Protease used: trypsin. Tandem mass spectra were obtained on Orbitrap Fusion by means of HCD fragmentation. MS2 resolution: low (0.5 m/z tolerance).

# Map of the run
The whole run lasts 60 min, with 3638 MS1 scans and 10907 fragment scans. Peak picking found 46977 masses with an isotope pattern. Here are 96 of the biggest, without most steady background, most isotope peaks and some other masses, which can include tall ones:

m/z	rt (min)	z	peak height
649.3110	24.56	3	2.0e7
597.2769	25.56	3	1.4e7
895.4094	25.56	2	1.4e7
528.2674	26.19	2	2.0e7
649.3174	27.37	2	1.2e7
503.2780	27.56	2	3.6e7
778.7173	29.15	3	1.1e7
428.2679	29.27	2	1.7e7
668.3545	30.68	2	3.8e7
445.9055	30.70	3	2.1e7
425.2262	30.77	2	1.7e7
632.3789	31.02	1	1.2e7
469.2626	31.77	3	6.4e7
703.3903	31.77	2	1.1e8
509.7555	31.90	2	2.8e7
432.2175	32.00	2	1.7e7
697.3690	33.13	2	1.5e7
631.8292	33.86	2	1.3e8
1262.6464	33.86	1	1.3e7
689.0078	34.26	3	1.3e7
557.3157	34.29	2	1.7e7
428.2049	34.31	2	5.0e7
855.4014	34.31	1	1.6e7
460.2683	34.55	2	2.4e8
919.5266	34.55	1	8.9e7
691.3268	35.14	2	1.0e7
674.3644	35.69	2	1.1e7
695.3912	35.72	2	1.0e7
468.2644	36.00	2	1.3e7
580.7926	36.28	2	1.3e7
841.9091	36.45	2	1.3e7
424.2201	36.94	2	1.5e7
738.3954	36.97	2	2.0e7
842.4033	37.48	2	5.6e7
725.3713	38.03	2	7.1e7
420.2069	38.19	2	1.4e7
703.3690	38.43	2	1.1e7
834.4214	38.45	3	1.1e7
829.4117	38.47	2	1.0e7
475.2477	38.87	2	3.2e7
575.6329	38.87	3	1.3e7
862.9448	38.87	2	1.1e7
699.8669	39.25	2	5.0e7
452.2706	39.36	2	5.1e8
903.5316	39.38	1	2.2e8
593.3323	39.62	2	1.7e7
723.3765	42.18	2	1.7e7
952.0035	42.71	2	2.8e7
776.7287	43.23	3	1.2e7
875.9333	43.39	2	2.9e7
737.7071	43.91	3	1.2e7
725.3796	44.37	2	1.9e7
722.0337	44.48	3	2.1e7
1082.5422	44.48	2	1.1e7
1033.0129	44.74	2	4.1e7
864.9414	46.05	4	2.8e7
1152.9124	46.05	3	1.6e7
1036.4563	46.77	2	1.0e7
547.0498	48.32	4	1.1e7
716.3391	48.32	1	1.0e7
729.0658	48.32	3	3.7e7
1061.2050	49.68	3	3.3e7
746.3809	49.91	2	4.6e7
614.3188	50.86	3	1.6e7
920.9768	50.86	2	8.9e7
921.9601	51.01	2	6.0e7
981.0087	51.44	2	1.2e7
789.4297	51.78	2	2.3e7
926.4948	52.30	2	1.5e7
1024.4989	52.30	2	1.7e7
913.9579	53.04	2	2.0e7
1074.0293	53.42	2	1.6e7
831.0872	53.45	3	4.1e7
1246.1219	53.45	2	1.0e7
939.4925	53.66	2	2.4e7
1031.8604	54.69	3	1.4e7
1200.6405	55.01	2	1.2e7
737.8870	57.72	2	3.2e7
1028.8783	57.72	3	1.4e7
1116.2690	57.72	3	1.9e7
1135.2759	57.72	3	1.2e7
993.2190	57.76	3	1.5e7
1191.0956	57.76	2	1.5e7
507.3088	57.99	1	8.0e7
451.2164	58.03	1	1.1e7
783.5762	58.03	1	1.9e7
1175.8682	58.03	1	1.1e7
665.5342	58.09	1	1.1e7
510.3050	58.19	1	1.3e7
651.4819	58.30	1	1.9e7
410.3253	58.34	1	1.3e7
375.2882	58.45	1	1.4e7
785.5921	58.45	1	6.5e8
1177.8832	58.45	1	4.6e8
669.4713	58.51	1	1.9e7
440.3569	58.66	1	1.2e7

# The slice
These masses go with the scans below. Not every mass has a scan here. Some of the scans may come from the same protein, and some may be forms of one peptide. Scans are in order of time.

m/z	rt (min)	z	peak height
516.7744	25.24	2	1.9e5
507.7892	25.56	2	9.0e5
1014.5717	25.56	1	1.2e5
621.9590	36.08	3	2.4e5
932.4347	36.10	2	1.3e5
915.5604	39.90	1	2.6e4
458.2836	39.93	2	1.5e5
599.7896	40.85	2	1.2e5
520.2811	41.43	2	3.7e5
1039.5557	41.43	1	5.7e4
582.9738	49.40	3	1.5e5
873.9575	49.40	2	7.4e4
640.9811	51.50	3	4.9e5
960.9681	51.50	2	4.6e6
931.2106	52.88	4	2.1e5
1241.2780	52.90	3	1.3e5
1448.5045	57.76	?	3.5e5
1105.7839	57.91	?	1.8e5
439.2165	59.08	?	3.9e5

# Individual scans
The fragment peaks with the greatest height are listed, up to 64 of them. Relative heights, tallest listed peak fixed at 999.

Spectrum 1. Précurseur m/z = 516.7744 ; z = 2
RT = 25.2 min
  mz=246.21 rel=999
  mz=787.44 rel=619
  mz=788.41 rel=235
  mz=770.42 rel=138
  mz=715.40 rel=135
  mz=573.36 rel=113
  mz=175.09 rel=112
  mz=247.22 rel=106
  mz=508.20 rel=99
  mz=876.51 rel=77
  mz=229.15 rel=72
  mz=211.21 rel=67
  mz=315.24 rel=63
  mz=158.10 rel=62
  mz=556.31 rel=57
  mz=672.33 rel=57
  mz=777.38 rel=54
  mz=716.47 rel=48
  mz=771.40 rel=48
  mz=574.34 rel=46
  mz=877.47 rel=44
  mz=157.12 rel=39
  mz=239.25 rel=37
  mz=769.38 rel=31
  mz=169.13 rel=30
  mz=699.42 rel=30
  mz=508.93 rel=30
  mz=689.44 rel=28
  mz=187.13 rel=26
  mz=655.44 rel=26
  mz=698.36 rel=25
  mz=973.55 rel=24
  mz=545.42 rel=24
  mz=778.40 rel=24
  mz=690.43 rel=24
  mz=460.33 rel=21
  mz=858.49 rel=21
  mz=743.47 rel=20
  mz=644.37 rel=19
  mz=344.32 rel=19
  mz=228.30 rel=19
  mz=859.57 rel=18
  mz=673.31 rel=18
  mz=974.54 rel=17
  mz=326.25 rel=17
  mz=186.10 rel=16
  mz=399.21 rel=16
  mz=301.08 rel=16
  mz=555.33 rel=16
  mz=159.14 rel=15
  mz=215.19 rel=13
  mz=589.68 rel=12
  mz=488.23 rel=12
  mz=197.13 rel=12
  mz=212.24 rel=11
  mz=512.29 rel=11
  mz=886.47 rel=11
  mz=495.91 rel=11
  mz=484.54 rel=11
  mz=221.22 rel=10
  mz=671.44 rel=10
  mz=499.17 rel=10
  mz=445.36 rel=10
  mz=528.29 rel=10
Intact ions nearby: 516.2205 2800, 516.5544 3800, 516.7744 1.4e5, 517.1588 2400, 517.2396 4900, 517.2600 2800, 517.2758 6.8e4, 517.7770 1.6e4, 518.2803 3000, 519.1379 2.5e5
Peptide: RVSTEVDAR [near certain, 99%]
Ion assignments: y1-H2O = 157.12 | y1-NH3 = 158.10 | y1 = 175.09 | y2-NH3 = 229.15 | b2-NH3 = 239.25 | y2 = 246.21 | a3 = 315.24 | y4 = 460.33 | a5 = 545.42 | b5-NH3 = 556.31 | b5 = 573.36 | b5 M+1 = 574.34 | b6-NH3 = 655.44 | b7-H2O = 769.38 | b7-NH3 = 770.42 | b7-NH3 M+1 = 771.40 | y7 = 777.38 | y7 M+1 = 778.40 | b7 = 787.44 | b7 M+1 = 788.41 | y8 = 876.51 | y8 M+1 = 877.47

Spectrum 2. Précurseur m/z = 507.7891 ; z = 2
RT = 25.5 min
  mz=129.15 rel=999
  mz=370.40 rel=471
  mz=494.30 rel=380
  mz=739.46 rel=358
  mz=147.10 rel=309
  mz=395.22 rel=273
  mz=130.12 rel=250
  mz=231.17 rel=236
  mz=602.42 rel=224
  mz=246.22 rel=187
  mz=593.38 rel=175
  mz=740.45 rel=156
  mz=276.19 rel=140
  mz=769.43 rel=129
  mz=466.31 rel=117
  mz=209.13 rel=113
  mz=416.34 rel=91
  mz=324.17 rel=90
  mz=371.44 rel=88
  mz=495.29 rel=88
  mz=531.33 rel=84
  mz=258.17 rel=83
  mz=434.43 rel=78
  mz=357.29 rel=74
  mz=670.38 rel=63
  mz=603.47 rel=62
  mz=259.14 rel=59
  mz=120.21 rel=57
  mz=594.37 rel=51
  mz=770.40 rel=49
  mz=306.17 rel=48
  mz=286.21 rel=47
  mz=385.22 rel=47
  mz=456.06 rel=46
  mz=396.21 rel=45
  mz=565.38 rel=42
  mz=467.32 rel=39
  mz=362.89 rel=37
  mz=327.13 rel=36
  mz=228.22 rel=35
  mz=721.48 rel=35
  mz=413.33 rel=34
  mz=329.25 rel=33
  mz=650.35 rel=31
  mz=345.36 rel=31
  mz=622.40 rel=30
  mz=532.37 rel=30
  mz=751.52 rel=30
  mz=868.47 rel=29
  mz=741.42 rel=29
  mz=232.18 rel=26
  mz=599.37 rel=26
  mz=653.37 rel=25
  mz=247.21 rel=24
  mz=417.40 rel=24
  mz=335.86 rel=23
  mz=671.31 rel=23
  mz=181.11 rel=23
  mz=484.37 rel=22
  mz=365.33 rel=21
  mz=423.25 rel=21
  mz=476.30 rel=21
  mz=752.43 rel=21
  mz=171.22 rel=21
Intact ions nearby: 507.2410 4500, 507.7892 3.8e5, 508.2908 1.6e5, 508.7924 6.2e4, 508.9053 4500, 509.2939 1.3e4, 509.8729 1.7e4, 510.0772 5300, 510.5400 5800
Peptide: FKHADAVVK [near certain, 99%]
Ion assignments: y1-H2O = 129.15 | y1 = 147.10 | y2-H2O = 228.22 | y2 = 246.22 | b2-H2O = 258.17 | b2 = 276.19 | y3 = 345.36 | y7^2 = 370.40 | b3-H2O = 395.22 | b3 = 413.33 | y4 = 416.34 | y4 M+1 = 417.40 | b4-H2O = 466.31 | b4 = 484.37 | y5 = 531.33 | y5 M+1 = 532.37 | b5 = 599.37 | y6 = 602.42 | y6 M+1 = 603.47 | b6-NH3 = 653.37 | b6 = 670.38 | b6 M+1 = 671.31 | y7-H2O = 721.48 | y7 = 739.46 | y7 M+1 = 740.45 | b7-H2O = 751.52 | b7 = 769.43 | b7 M+1 = 770.40 | b8 = 868.47

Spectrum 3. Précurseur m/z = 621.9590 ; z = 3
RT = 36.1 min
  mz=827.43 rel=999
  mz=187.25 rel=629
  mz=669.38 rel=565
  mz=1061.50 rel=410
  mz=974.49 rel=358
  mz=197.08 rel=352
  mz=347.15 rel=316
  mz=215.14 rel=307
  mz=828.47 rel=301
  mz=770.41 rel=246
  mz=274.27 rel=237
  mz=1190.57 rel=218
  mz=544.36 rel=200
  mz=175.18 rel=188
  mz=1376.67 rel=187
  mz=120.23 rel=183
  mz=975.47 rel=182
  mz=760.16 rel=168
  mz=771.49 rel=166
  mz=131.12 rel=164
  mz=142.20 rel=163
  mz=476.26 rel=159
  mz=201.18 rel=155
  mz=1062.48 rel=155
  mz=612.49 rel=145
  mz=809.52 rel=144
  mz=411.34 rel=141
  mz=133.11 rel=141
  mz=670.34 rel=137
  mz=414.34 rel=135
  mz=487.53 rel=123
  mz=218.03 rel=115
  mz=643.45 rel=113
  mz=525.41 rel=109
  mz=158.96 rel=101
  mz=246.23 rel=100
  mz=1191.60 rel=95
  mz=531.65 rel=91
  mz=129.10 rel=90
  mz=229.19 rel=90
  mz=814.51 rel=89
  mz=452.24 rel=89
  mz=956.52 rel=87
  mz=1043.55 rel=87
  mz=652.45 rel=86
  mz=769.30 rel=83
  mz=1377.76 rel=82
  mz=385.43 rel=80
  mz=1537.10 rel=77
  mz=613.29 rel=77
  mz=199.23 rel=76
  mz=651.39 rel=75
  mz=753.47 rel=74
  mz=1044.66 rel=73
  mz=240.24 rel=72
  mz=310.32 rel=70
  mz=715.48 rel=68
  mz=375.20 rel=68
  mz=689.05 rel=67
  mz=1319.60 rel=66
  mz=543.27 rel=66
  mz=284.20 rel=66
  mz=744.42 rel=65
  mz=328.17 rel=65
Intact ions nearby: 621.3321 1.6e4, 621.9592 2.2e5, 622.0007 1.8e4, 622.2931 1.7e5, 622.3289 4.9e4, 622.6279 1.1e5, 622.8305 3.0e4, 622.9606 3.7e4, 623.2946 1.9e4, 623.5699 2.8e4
Peptide: ITLC(+57.02)GEESFGTGSNHVR [near certain, 99%]
Ion assignments: imm F = 120.23 | y1 = 175.18 | a2 = 187.25 | b2-H2O = 197.08 | b2 = 215.14 | y2 = 274.27 | b3-H2O = 310.32 | b3 = 328.17 | y3 = 411.34 | y8^2 = 414.34 | y4 = 525.41 | y10^2 = 531.65 | y5 = 612.49 | y6 = 669.38 | y13^2 = 689.05 | y7-NH3 = 753.47 | y14^2 = 769.30 | y7 = 770.41 | y8 = 827.43 | y8 M+1 = 828.47 | y9-H2O = 956.52 | y9 = 974.49 | y9 M+1 = 975.47 | y10-H2O = 1043.55 | y10 = 1061.50 | y10 M+1 = 1062.48 | y11 = 1190.57 | y11 M+1 = 1191.60 | y12 = 1319.60 | y13 = 1376.67 | y13 M+1 = 1377.76

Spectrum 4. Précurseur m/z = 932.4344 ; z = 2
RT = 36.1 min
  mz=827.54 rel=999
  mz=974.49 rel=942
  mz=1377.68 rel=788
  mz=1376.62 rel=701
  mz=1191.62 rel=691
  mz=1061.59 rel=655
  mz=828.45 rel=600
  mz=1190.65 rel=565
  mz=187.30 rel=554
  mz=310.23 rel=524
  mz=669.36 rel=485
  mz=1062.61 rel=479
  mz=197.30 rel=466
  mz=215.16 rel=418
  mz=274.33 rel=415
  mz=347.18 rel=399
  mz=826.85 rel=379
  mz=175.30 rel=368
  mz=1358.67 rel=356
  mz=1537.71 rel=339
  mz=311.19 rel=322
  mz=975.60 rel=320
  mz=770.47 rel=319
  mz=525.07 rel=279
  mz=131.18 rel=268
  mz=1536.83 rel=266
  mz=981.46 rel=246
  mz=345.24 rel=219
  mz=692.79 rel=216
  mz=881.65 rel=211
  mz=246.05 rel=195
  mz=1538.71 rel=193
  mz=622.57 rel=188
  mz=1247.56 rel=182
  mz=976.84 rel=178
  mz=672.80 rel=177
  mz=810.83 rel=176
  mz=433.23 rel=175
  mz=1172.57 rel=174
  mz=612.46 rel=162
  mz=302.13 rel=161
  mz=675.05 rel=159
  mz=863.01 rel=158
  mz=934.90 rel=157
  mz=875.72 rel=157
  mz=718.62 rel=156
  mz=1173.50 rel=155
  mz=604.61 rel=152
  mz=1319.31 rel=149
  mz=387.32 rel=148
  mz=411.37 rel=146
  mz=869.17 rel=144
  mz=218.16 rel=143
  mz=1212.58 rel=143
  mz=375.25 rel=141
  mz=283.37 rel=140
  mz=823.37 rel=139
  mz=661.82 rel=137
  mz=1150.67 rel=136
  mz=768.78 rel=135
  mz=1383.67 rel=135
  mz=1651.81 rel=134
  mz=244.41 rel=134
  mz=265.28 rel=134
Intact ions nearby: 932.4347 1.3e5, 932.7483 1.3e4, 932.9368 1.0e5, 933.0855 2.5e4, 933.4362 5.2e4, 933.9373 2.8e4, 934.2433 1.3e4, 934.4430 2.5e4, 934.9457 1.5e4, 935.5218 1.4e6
The same neutral mass as scan 3, at another charge and at about the same time. The peaks in common include scan 3's y5, y6, y7, y8, y9, y10, y11 and y13.
Peptide: ITLC(+57.02)GEESFGTGSNHVR [near certain, 99%]
Ion assignments: y1 = 175.30 | a2 = 187.30 | b2-H2O = 197.30 | b2 = 215.16 | y2 = 274.33 | b3-H2O = 310.23 | y3 = 411.37 | y5 = 612.46 | y6 = 669.36 | y14^2 = 768.78 | y7 = 770.47 | y8 = 827.54 | y8 M+1 = 828.45 | y9 = 974.49 | y9 M+1 = 975.60 | y10 = 1061.59 | y10 M+1 = 1062.61 | y11-H2O = 1172.57 | y11-H2O M+1 = 1173.50 | y11 = 1190.65 | y13 = 1376.62 | y14 = 1536.83

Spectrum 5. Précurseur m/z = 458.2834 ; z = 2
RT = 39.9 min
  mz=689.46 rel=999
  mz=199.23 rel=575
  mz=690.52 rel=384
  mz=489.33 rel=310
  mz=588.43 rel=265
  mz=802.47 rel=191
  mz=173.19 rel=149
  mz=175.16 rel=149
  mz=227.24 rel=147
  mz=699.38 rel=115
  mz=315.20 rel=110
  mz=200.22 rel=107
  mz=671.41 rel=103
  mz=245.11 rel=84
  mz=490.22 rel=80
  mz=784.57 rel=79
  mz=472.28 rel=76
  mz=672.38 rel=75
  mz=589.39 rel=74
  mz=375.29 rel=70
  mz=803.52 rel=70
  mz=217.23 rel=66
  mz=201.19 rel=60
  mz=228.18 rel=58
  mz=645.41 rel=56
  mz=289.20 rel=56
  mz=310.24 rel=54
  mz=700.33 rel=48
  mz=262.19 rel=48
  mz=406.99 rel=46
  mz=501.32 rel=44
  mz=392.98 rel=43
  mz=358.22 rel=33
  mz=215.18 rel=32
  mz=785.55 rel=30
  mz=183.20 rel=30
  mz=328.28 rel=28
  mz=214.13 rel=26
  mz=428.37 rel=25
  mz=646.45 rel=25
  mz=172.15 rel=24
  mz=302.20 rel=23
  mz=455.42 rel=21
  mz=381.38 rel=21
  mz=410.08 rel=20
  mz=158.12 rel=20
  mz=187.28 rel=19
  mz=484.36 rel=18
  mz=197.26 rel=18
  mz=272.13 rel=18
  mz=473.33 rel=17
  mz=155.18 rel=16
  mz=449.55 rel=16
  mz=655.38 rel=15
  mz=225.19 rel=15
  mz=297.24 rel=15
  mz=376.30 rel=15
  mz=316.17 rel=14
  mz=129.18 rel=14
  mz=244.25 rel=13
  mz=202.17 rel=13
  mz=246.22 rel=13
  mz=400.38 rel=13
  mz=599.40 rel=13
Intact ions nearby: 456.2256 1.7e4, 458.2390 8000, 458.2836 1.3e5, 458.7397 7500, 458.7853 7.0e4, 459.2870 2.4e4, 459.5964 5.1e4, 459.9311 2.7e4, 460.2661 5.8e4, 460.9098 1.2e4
Peptide: LLTVNLSR [near certain, 99%]
Ion assignments: y1-NH3 = 158.12 | y1 = 175.16 | a2 = 199.23 | b2 = 227.24 | y4^2 or y2-NH3 = 245.11 | y2 = 262.19 | b3-H2O = 310.24 | b3 = 328.28 | y3-NH3 = 358.22 | y3 = 375.29 | y3 M+1 = 376.30 | y4-NH3 = 472.28 | y4-NH3 M+1 = 473.33 | y4 = 489.33 | y4 M+1 = 490.22 | y5 = 588.43 | y5 M+1 = 589.39 | y6-H2O = 671.41 | y6 = 689.46 | y6 M+1 = 690.52 | y7-H2O = 784.57 | y7 = 802.47 | y7 M+1 = 803.52

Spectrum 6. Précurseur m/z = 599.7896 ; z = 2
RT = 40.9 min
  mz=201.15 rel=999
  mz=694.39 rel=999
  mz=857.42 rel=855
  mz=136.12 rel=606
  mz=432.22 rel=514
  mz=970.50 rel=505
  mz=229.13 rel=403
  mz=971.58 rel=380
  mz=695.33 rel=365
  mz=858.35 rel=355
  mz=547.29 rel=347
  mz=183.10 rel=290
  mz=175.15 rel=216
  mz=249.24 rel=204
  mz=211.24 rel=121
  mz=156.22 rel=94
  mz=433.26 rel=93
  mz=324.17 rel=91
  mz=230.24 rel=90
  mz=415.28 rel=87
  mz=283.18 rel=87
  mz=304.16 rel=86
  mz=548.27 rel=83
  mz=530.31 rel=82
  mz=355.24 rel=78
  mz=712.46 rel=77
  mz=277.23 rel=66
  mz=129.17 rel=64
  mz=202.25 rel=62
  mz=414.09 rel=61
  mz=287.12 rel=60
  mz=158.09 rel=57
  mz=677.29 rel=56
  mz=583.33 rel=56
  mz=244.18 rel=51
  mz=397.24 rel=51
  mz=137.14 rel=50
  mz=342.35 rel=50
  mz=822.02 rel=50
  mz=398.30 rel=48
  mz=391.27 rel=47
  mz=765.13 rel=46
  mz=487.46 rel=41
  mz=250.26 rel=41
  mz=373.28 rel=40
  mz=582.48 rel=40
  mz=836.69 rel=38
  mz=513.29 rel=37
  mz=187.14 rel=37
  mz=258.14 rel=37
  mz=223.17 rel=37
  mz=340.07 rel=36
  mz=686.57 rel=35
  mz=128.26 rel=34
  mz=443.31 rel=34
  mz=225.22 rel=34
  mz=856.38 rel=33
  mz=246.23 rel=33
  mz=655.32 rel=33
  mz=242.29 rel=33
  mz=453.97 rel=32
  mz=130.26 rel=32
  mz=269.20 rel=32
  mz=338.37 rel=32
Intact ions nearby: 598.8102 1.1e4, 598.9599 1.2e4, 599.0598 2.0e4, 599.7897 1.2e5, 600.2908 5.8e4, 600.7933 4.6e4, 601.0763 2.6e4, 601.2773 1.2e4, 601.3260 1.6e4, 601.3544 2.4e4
Peptide: EVLYFDQER [near certain, 99%]
Ion assignments: imm Y = 136.12 | y1-NH3 = 158.09 | y1 = 175.15 | a2 = 201.15 | b2-H2O = 211.24 | b2 = 229.13 | y2-NH3 = 287.12 | y2 = 304.16 | b3-H2O = 324.17 | b3 = 342.35 | y3-NH3 = 415.28 | y3 = 432.22 | y3 M+1 = 433.26 | y4-NH3 = 530.31 | y4 = 547.29 | y4 M+1 = 548.27 | y5-NH3 = 677.29 | y5 = 694.39 | y5 M+1 = 695.33 | y6 = 857.42 | y6 M+1 = 858.35 | y7 = 970.50 | y7 M+1 = 971.58

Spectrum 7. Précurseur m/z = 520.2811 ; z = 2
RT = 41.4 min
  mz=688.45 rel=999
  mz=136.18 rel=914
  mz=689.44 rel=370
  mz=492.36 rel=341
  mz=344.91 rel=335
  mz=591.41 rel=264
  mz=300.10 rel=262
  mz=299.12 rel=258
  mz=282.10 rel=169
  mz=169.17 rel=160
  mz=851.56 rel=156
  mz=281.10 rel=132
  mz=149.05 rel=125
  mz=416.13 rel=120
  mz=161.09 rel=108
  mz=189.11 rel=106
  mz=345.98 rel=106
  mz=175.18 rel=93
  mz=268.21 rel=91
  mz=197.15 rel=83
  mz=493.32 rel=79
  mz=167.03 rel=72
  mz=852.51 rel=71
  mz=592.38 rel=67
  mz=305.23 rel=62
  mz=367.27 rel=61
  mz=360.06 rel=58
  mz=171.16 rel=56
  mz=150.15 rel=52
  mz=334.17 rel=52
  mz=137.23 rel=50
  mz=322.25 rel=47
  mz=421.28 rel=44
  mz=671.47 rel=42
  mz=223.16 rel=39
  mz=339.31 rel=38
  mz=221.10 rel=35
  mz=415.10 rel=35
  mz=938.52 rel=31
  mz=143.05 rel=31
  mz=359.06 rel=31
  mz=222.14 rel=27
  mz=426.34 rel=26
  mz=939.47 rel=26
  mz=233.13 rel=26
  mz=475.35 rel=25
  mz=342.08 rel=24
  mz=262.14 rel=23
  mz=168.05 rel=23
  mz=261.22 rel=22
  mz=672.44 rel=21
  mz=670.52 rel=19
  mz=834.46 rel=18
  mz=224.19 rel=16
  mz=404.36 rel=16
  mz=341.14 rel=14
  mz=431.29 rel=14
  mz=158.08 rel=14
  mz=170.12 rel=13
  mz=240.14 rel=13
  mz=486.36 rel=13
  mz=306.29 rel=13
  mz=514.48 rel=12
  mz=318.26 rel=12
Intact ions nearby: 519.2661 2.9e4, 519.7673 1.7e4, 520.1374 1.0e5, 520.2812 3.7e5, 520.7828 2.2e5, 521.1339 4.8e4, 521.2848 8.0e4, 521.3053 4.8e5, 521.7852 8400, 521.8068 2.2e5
Peptide: TSYPVAVFR [near certain, 99%]
Ion assignments: imm Y = 136.18 | a2 = 161.09 | b2-H2O = 171.16 | y1 = 175.18 | b2 = 189.11 | y2-NH3 = 305.23 | y2 = 322.25 | b3-H2O = 334.17 | y6^2 = 344.91 | y3 = 421.28 | y7^2 = 426.34 | b4-H2O = 431.29 | y4-NH3 = 475.35 | y4 = 492.36 | y4 M+1 = 493.32 | y5 = 591.41 | y5 M+1 = 592.38 | y6-NH3 = 671.47 | y6-NH3 M+1 = 672.44 | y6 = 688.45 | y6 M+1 = 689.44 | y7 = 851.56 | y7 M+1 = 852.51 | y8 = 938.52

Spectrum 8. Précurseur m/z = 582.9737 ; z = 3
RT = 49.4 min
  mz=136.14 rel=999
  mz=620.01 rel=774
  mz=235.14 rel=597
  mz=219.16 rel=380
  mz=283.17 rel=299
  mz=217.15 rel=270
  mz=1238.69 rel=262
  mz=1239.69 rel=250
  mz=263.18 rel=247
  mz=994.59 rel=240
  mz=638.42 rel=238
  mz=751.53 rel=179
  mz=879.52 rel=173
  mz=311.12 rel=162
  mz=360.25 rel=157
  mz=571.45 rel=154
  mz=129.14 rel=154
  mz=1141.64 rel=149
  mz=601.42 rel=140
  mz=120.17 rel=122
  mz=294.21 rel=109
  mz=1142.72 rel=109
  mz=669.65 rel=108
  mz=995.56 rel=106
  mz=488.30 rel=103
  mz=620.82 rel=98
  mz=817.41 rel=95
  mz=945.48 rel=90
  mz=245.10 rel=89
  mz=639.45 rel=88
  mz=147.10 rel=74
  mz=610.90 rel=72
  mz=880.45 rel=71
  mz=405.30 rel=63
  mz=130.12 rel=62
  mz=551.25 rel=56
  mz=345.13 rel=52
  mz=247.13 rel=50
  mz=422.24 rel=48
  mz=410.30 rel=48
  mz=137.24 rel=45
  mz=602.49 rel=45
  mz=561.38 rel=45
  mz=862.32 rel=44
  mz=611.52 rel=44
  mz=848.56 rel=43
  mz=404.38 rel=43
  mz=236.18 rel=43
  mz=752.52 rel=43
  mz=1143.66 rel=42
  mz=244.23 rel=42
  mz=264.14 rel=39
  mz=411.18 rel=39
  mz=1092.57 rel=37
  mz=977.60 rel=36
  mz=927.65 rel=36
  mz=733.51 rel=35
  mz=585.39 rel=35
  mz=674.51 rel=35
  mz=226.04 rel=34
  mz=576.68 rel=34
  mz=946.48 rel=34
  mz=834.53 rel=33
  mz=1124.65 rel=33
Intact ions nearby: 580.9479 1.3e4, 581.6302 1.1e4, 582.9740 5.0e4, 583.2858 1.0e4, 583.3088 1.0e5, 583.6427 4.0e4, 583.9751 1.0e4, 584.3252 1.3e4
Peptide: VFYVPFDKLSEQFK [near certain, 99%]
Ion assignments: imm F = 120.17 | y1-H2O = 129.14 | imm Y = 136.14 | y1 = 147.10 | a2 = 219.16 | b2 = 247.13 | y2 = 294.21 | y3-NH3 = 405.30 | b3 = 410.30 | y3 = 422.24 | y4 = 551.25 | y9^2 = 571.45 | y10-H2O^2 = 610.90 | y10^2 = 620.01 | y5 = 638.42 | y5 M+1 = 639.45 | y11^2 = 669.65 | y6-H2O = 733.51 | y6 = 751.53 | y6 M+1 = 752.52 | y7 = 879.52 | y7 M+1 = 880.45 | y8 = 994.59 | y8 M+1 = 995.56 | b9-NH3 = 1092.57 | y9-NH3 = 1124.65 | y9 = 1141.64 | y9 M+1 = 1142.72 | y10 = 1238.69 | y10 M+1 = 1239.69

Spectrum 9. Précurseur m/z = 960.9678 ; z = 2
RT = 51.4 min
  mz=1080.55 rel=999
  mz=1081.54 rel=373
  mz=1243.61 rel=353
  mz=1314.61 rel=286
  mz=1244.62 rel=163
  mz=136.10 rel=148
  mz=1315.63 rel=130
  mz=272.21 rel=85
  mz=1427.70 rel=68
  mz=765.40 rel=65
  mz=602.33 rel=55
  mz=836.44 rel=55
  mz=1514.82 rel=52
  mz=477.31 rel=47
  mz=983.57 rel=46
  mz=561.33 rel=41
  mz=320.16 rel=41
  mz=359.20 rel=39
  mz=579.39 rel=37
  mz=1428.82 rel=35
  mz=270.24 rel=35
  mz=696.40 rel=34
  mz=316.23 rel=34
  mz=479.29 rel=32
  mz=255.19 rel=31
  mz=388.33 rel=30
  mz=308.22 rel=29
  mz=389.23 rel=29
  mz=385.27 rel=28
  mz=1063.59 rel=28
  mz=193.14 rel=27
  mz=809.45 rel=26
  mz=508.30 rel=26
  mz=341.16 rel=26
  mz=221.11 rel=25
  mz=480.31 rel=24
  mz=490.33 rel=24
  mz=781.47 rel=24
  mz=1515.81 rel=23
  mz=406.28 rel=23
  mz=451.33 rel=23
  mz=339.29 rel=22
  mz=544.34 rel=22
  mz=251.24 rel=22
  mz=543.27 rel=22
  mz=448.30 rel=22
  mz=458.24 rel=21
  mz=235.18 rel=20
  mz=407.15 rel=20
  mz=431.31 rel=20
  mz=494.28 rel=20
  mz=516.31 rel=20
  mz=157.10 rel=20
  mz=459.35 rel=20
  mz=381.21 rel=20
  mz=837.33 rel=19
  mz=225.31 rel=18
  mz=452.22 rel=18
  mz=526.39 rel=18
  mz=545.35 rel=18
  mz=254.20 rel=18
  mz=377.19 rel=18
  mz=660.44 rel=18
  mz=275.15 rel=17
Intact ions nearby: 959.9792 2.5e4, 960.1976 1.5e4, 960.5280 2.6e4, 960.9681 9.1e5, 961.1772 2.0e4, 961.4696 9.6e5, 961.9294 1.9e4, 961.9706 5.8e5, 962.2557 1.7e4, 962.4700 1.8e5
Peptide: VGYSSLAYPFAYGC(+57.02)IPR [near certain, 99%]
Ion assignments: imm Y = 136.10 | y2-H2O = 254.20 | y2-NH3 = 255.19 | y2 = 272.21 | b3 = 320.16 | y3 = 385.27 | b5 = 494.28 | y4 = 545.35 | a6 = 579.39 | y5 = 602.33 | b7-H2O = 660.44 | y6 = 765.40 | y7 = 836.44 | y7 M+1 = 837.33 | y8 = 983.57 | y9-NH3 = 1063.59 | y9 = 1080.55 | y9 M+1 = 1081.54 | y10 = 1243.61 | y10 M+1 = 1244.62 | y11 = 1314.61 | y11 M+1 = 1315.63 | y12 = 1427.70 | y12 M+1 = 1428.82 | y13 = 1514.82 | y13 M+1 = 1515.81

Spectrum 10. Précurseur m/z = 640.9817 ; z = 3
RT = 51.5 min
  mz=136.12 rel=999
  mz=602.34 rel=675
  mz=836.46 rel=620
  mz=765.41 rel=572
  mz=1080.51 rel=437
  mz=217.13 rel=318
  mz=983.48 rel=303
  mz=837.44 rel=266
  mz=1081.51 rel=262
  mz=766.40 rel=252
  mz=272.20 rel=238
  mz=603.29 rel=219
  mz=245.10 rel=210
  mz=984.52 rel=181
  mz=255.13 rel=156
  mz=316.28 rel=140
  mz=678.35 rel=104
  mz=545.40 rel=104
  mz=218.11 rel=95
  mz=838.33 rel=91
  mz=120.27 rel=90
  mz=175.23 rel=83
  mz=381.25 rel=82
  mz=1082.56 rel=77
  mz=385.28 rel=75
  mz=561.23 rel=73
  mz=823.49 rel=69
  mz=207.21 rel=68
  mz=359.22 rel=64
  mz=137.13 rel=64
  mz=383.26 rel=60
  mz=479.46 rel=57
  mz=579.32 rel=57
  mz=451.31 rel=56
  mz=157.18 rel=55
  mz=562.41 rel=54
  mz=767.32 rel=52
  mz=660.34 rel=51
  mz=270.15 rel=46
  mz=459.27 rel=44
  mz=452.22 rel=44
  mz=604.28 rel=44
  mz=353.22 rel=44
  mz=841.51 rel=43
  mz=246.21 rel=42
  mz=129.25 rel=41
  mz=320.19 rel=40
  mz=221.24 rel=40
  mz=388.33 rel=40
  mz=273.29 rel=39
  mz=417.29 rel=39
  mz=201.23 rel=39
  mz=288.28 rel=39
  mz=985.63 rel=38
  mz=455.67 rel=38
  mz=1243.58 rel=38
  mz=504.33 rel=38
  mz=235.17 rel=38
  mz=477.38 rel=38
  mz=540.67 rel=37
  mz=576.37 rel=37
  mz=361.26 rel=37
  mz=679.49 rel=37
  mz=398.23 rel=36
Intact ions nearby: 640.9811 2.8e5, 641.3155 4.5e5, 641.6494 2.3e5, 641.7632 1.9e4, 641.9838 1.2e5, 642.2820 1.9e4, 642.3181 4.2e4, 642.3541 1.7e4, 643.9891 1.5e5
Same neutral mass as scan 9, at another charge and at about the same time. Recurring here: scan 9's y3, y4, y5, y6, y7, y8, y9 and y10.
Peptide: VGYSSLAYPFAYGC(+57.02)IPR [near certain, 99%]
Ion assignments: imm F = 120.27 | imm Y = 136.12 | y1 = 175.23 | y2-NH3 = 255.13 | y2 = 272.20 | b3 = 320.19 | y6^2 = 383.26 | y3 = 385.28 | y4 = 545.40 | y5 = 602.34 | y5 M+1 = 603.29 | b7 = 678.35 | b7 M+1 = 679.49 | y6 = 765.41 | y6 M+1 = 766.40 | b8-H2O = 823.49 | y7 = 836.46 | y7 M+1 = 837.44 | b8 = 841.51 | y8 = 983.48 | y8 M+1 = 984.52 | y9 = 1080.51 | y9 M+1 = 1081.51 | y10 = 1243.58

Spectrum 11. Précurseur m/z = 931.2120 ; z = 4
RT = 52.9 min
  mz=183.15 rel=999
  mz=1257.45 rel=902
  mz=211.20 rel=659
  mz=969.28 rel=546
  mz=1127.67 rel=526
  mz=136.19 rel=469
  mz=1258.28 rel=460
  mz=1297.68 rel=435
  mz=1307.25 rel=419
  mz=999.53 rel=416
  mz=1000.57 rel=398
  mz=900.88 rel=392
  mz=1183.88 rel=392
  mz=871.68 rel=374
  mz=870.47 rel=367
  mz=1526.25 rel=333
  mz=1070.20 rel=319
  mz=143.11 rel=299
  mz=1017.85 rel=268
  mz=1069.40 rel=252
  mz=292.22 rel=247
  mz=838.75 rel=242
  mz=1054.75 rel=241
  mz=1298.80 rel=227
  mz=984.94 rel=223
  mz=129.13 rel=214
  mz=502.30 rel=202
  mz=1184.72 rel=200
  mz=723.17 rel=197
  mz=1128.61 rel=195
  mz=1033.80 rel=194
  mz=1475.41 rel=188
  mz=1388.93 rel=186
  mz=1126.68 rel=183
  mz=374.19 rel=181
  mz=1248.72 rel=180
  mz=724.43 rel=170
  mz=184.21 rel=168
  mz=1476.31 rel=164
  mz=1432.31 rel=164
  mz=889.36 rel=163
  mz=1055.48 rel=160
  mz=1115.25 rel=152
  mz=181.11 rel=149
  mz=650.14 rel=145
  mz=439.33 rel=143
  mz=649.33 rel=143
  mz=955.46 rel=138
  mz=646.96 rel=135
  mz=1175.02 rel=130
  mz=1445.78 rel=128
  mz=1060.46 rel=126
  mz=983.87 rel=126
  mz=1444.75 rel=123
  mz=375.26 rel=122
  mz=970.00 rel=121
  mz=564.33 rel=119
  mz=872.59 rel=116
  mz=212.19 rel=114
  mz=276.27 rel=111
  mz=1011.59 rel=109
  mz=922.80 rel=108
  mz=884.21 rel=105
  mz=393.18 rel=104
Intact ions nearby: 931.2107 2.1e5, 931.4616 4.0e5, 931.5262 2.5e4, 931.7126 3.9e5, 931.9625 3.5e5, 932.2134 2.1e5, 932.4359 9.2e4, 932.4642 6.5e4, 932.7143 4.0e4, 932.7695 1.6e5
Peptide: AVPIYQTSSYVFNDAEHGANLFGLKEFGNIYTR [near certain, 99%]
Ion assignments: imm Y = 136.19 | a2 = 143.11 | y2 = 276.27 | y3 = 439.33 | y9^2 = 564.33 | y5-NH3 or y11^2 = 649.33 | y12^2 or y6 = 723.17 | y22^3 = 838.75 | y7 = 870.47 | y23^3 = 871.68 | y16^2 = 900.88 | y17^2 = 969.28 | y26^3 = 983.87 | y8 = 999.53 | y18^2 = 1033.80 | y19^2 = 1069.40 | y20^2 = 1126.68 | y9 = 1127.67 | y9 M+1 = 1128.61 | y21^2 = 1183.88 | y22^2 = 1257.45 | y11 = 1297.68 | y11 M+1 = 1298.80 | y12 = 1444.75 | y12 M+1 = 1445.78 | y26^2 = 1475.41

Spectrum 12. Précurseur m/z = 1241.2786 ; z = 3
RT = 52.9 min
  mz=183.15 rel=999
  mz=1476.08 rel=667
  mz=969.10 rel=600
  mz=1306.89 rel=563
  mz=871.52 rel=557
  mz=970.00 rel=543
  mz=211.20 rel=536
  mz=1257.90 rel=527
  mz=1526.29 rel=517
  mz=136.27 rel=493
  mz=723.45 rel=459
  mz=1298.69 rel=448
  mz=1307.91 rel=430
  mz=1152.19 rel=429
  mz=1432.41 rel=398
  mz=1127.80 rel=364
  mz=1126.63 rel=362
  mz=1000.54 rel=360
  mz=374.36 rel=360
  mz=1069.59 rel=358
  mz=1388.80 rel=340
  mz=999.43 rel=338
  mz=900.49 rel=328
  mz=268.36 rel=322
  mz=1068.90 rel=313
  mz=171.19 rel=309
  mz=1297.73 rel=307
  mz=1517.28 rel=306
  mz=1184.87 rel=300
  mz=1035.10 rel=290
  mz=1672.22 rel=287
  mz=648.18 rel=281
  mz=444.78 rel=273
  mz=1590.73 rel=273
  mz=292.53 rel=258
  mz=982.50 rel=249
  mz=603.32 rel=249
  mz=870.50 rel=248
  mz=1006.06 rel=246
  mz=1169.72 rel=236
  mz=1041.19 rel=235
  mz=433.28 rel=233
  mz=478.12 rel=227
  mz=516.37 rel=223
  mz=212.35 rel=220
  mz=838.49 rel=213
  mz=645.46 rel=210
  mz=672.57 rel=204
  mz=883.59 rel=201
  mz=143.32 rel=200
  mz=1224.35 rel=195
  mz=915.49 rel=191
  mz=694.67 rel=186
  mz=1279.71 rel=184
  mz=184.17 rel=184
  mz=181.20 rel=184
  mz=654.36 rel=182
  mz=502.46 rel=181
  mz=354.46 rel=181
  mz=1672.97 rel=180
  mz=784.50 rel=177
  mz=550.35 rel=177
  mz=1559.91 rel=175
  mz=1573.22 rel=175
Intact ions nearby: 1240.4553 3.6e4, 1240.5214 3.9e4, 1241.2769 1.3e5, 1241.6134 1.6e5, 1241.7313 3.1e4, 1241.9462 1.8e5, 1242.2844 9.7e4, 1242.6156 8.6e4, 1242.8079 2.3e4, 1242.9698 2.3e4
The same neutral mass as scan 11, at another charge and at about the same time. Recurring here: scan 11's y7, y8, y9, y11, y16^2, y17^2 and y20^2.
Peptide: AVPIYQTSSYVFNDAEHGANLFGLKEFGNIYTR [very likely, 90%]
Ion assignments: imm Y = 136.27 | a2 = 143.32 | b2 = 171.19 | b3 = 268.36 | a5 = 516.37 | b6-H2O = 654.36 | b6 = 672.57 | y6 = 723.45 | y7 = 870.50 | y16^2 = 900.49 | y17^2 = 969.10 | y8 = 999.43 | y19^2 = 1068.90 | y20^2 = 1126.63 | y9 = 1127.80 | y31^3 = 1184.87 | y11-H2O = 1279.71 | y11 = 1297.73 | y23^2 = 1306.89 | y14 = 1672.22

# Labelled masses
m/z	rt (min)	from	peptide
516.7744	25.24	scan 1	RVSTEVDAR
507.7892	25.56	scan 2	FKHADAVVK
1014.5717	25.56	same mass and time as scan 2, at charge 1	FKHADAVVK
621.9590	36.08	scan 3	ITLC(+57.02)GEESFGTGSNHVR
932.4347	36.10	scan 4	ITLC(+57.02)GEESFGTGSNHVR
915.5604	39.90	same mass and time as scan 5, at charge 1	LLTVNLSR
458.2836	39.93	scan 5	LLTVNLSR
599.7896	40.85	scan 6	EVLYFDQER
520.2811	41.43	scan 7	TSYPVAVFR
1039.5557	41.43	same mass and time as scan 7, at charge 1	TSYPVAVFR
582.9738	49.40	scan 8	VFYVPFDKLSEQFK
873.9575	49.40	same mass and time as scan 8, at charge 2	VFYVPFDKLSEQFK
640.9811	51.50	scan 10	VGYSSLAYPFAYGC(+57.02)IPR
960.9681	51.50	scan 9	VGYSSLAYPFAYGC(+57.02)IPR
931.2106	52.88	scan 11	AVPIYQTSSYVFNDAEHGANLFGLKEFGNIYTR
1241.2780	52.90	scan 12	AVPIYQTSSYVFNDAEHGANLFGLKEFGNIYTR
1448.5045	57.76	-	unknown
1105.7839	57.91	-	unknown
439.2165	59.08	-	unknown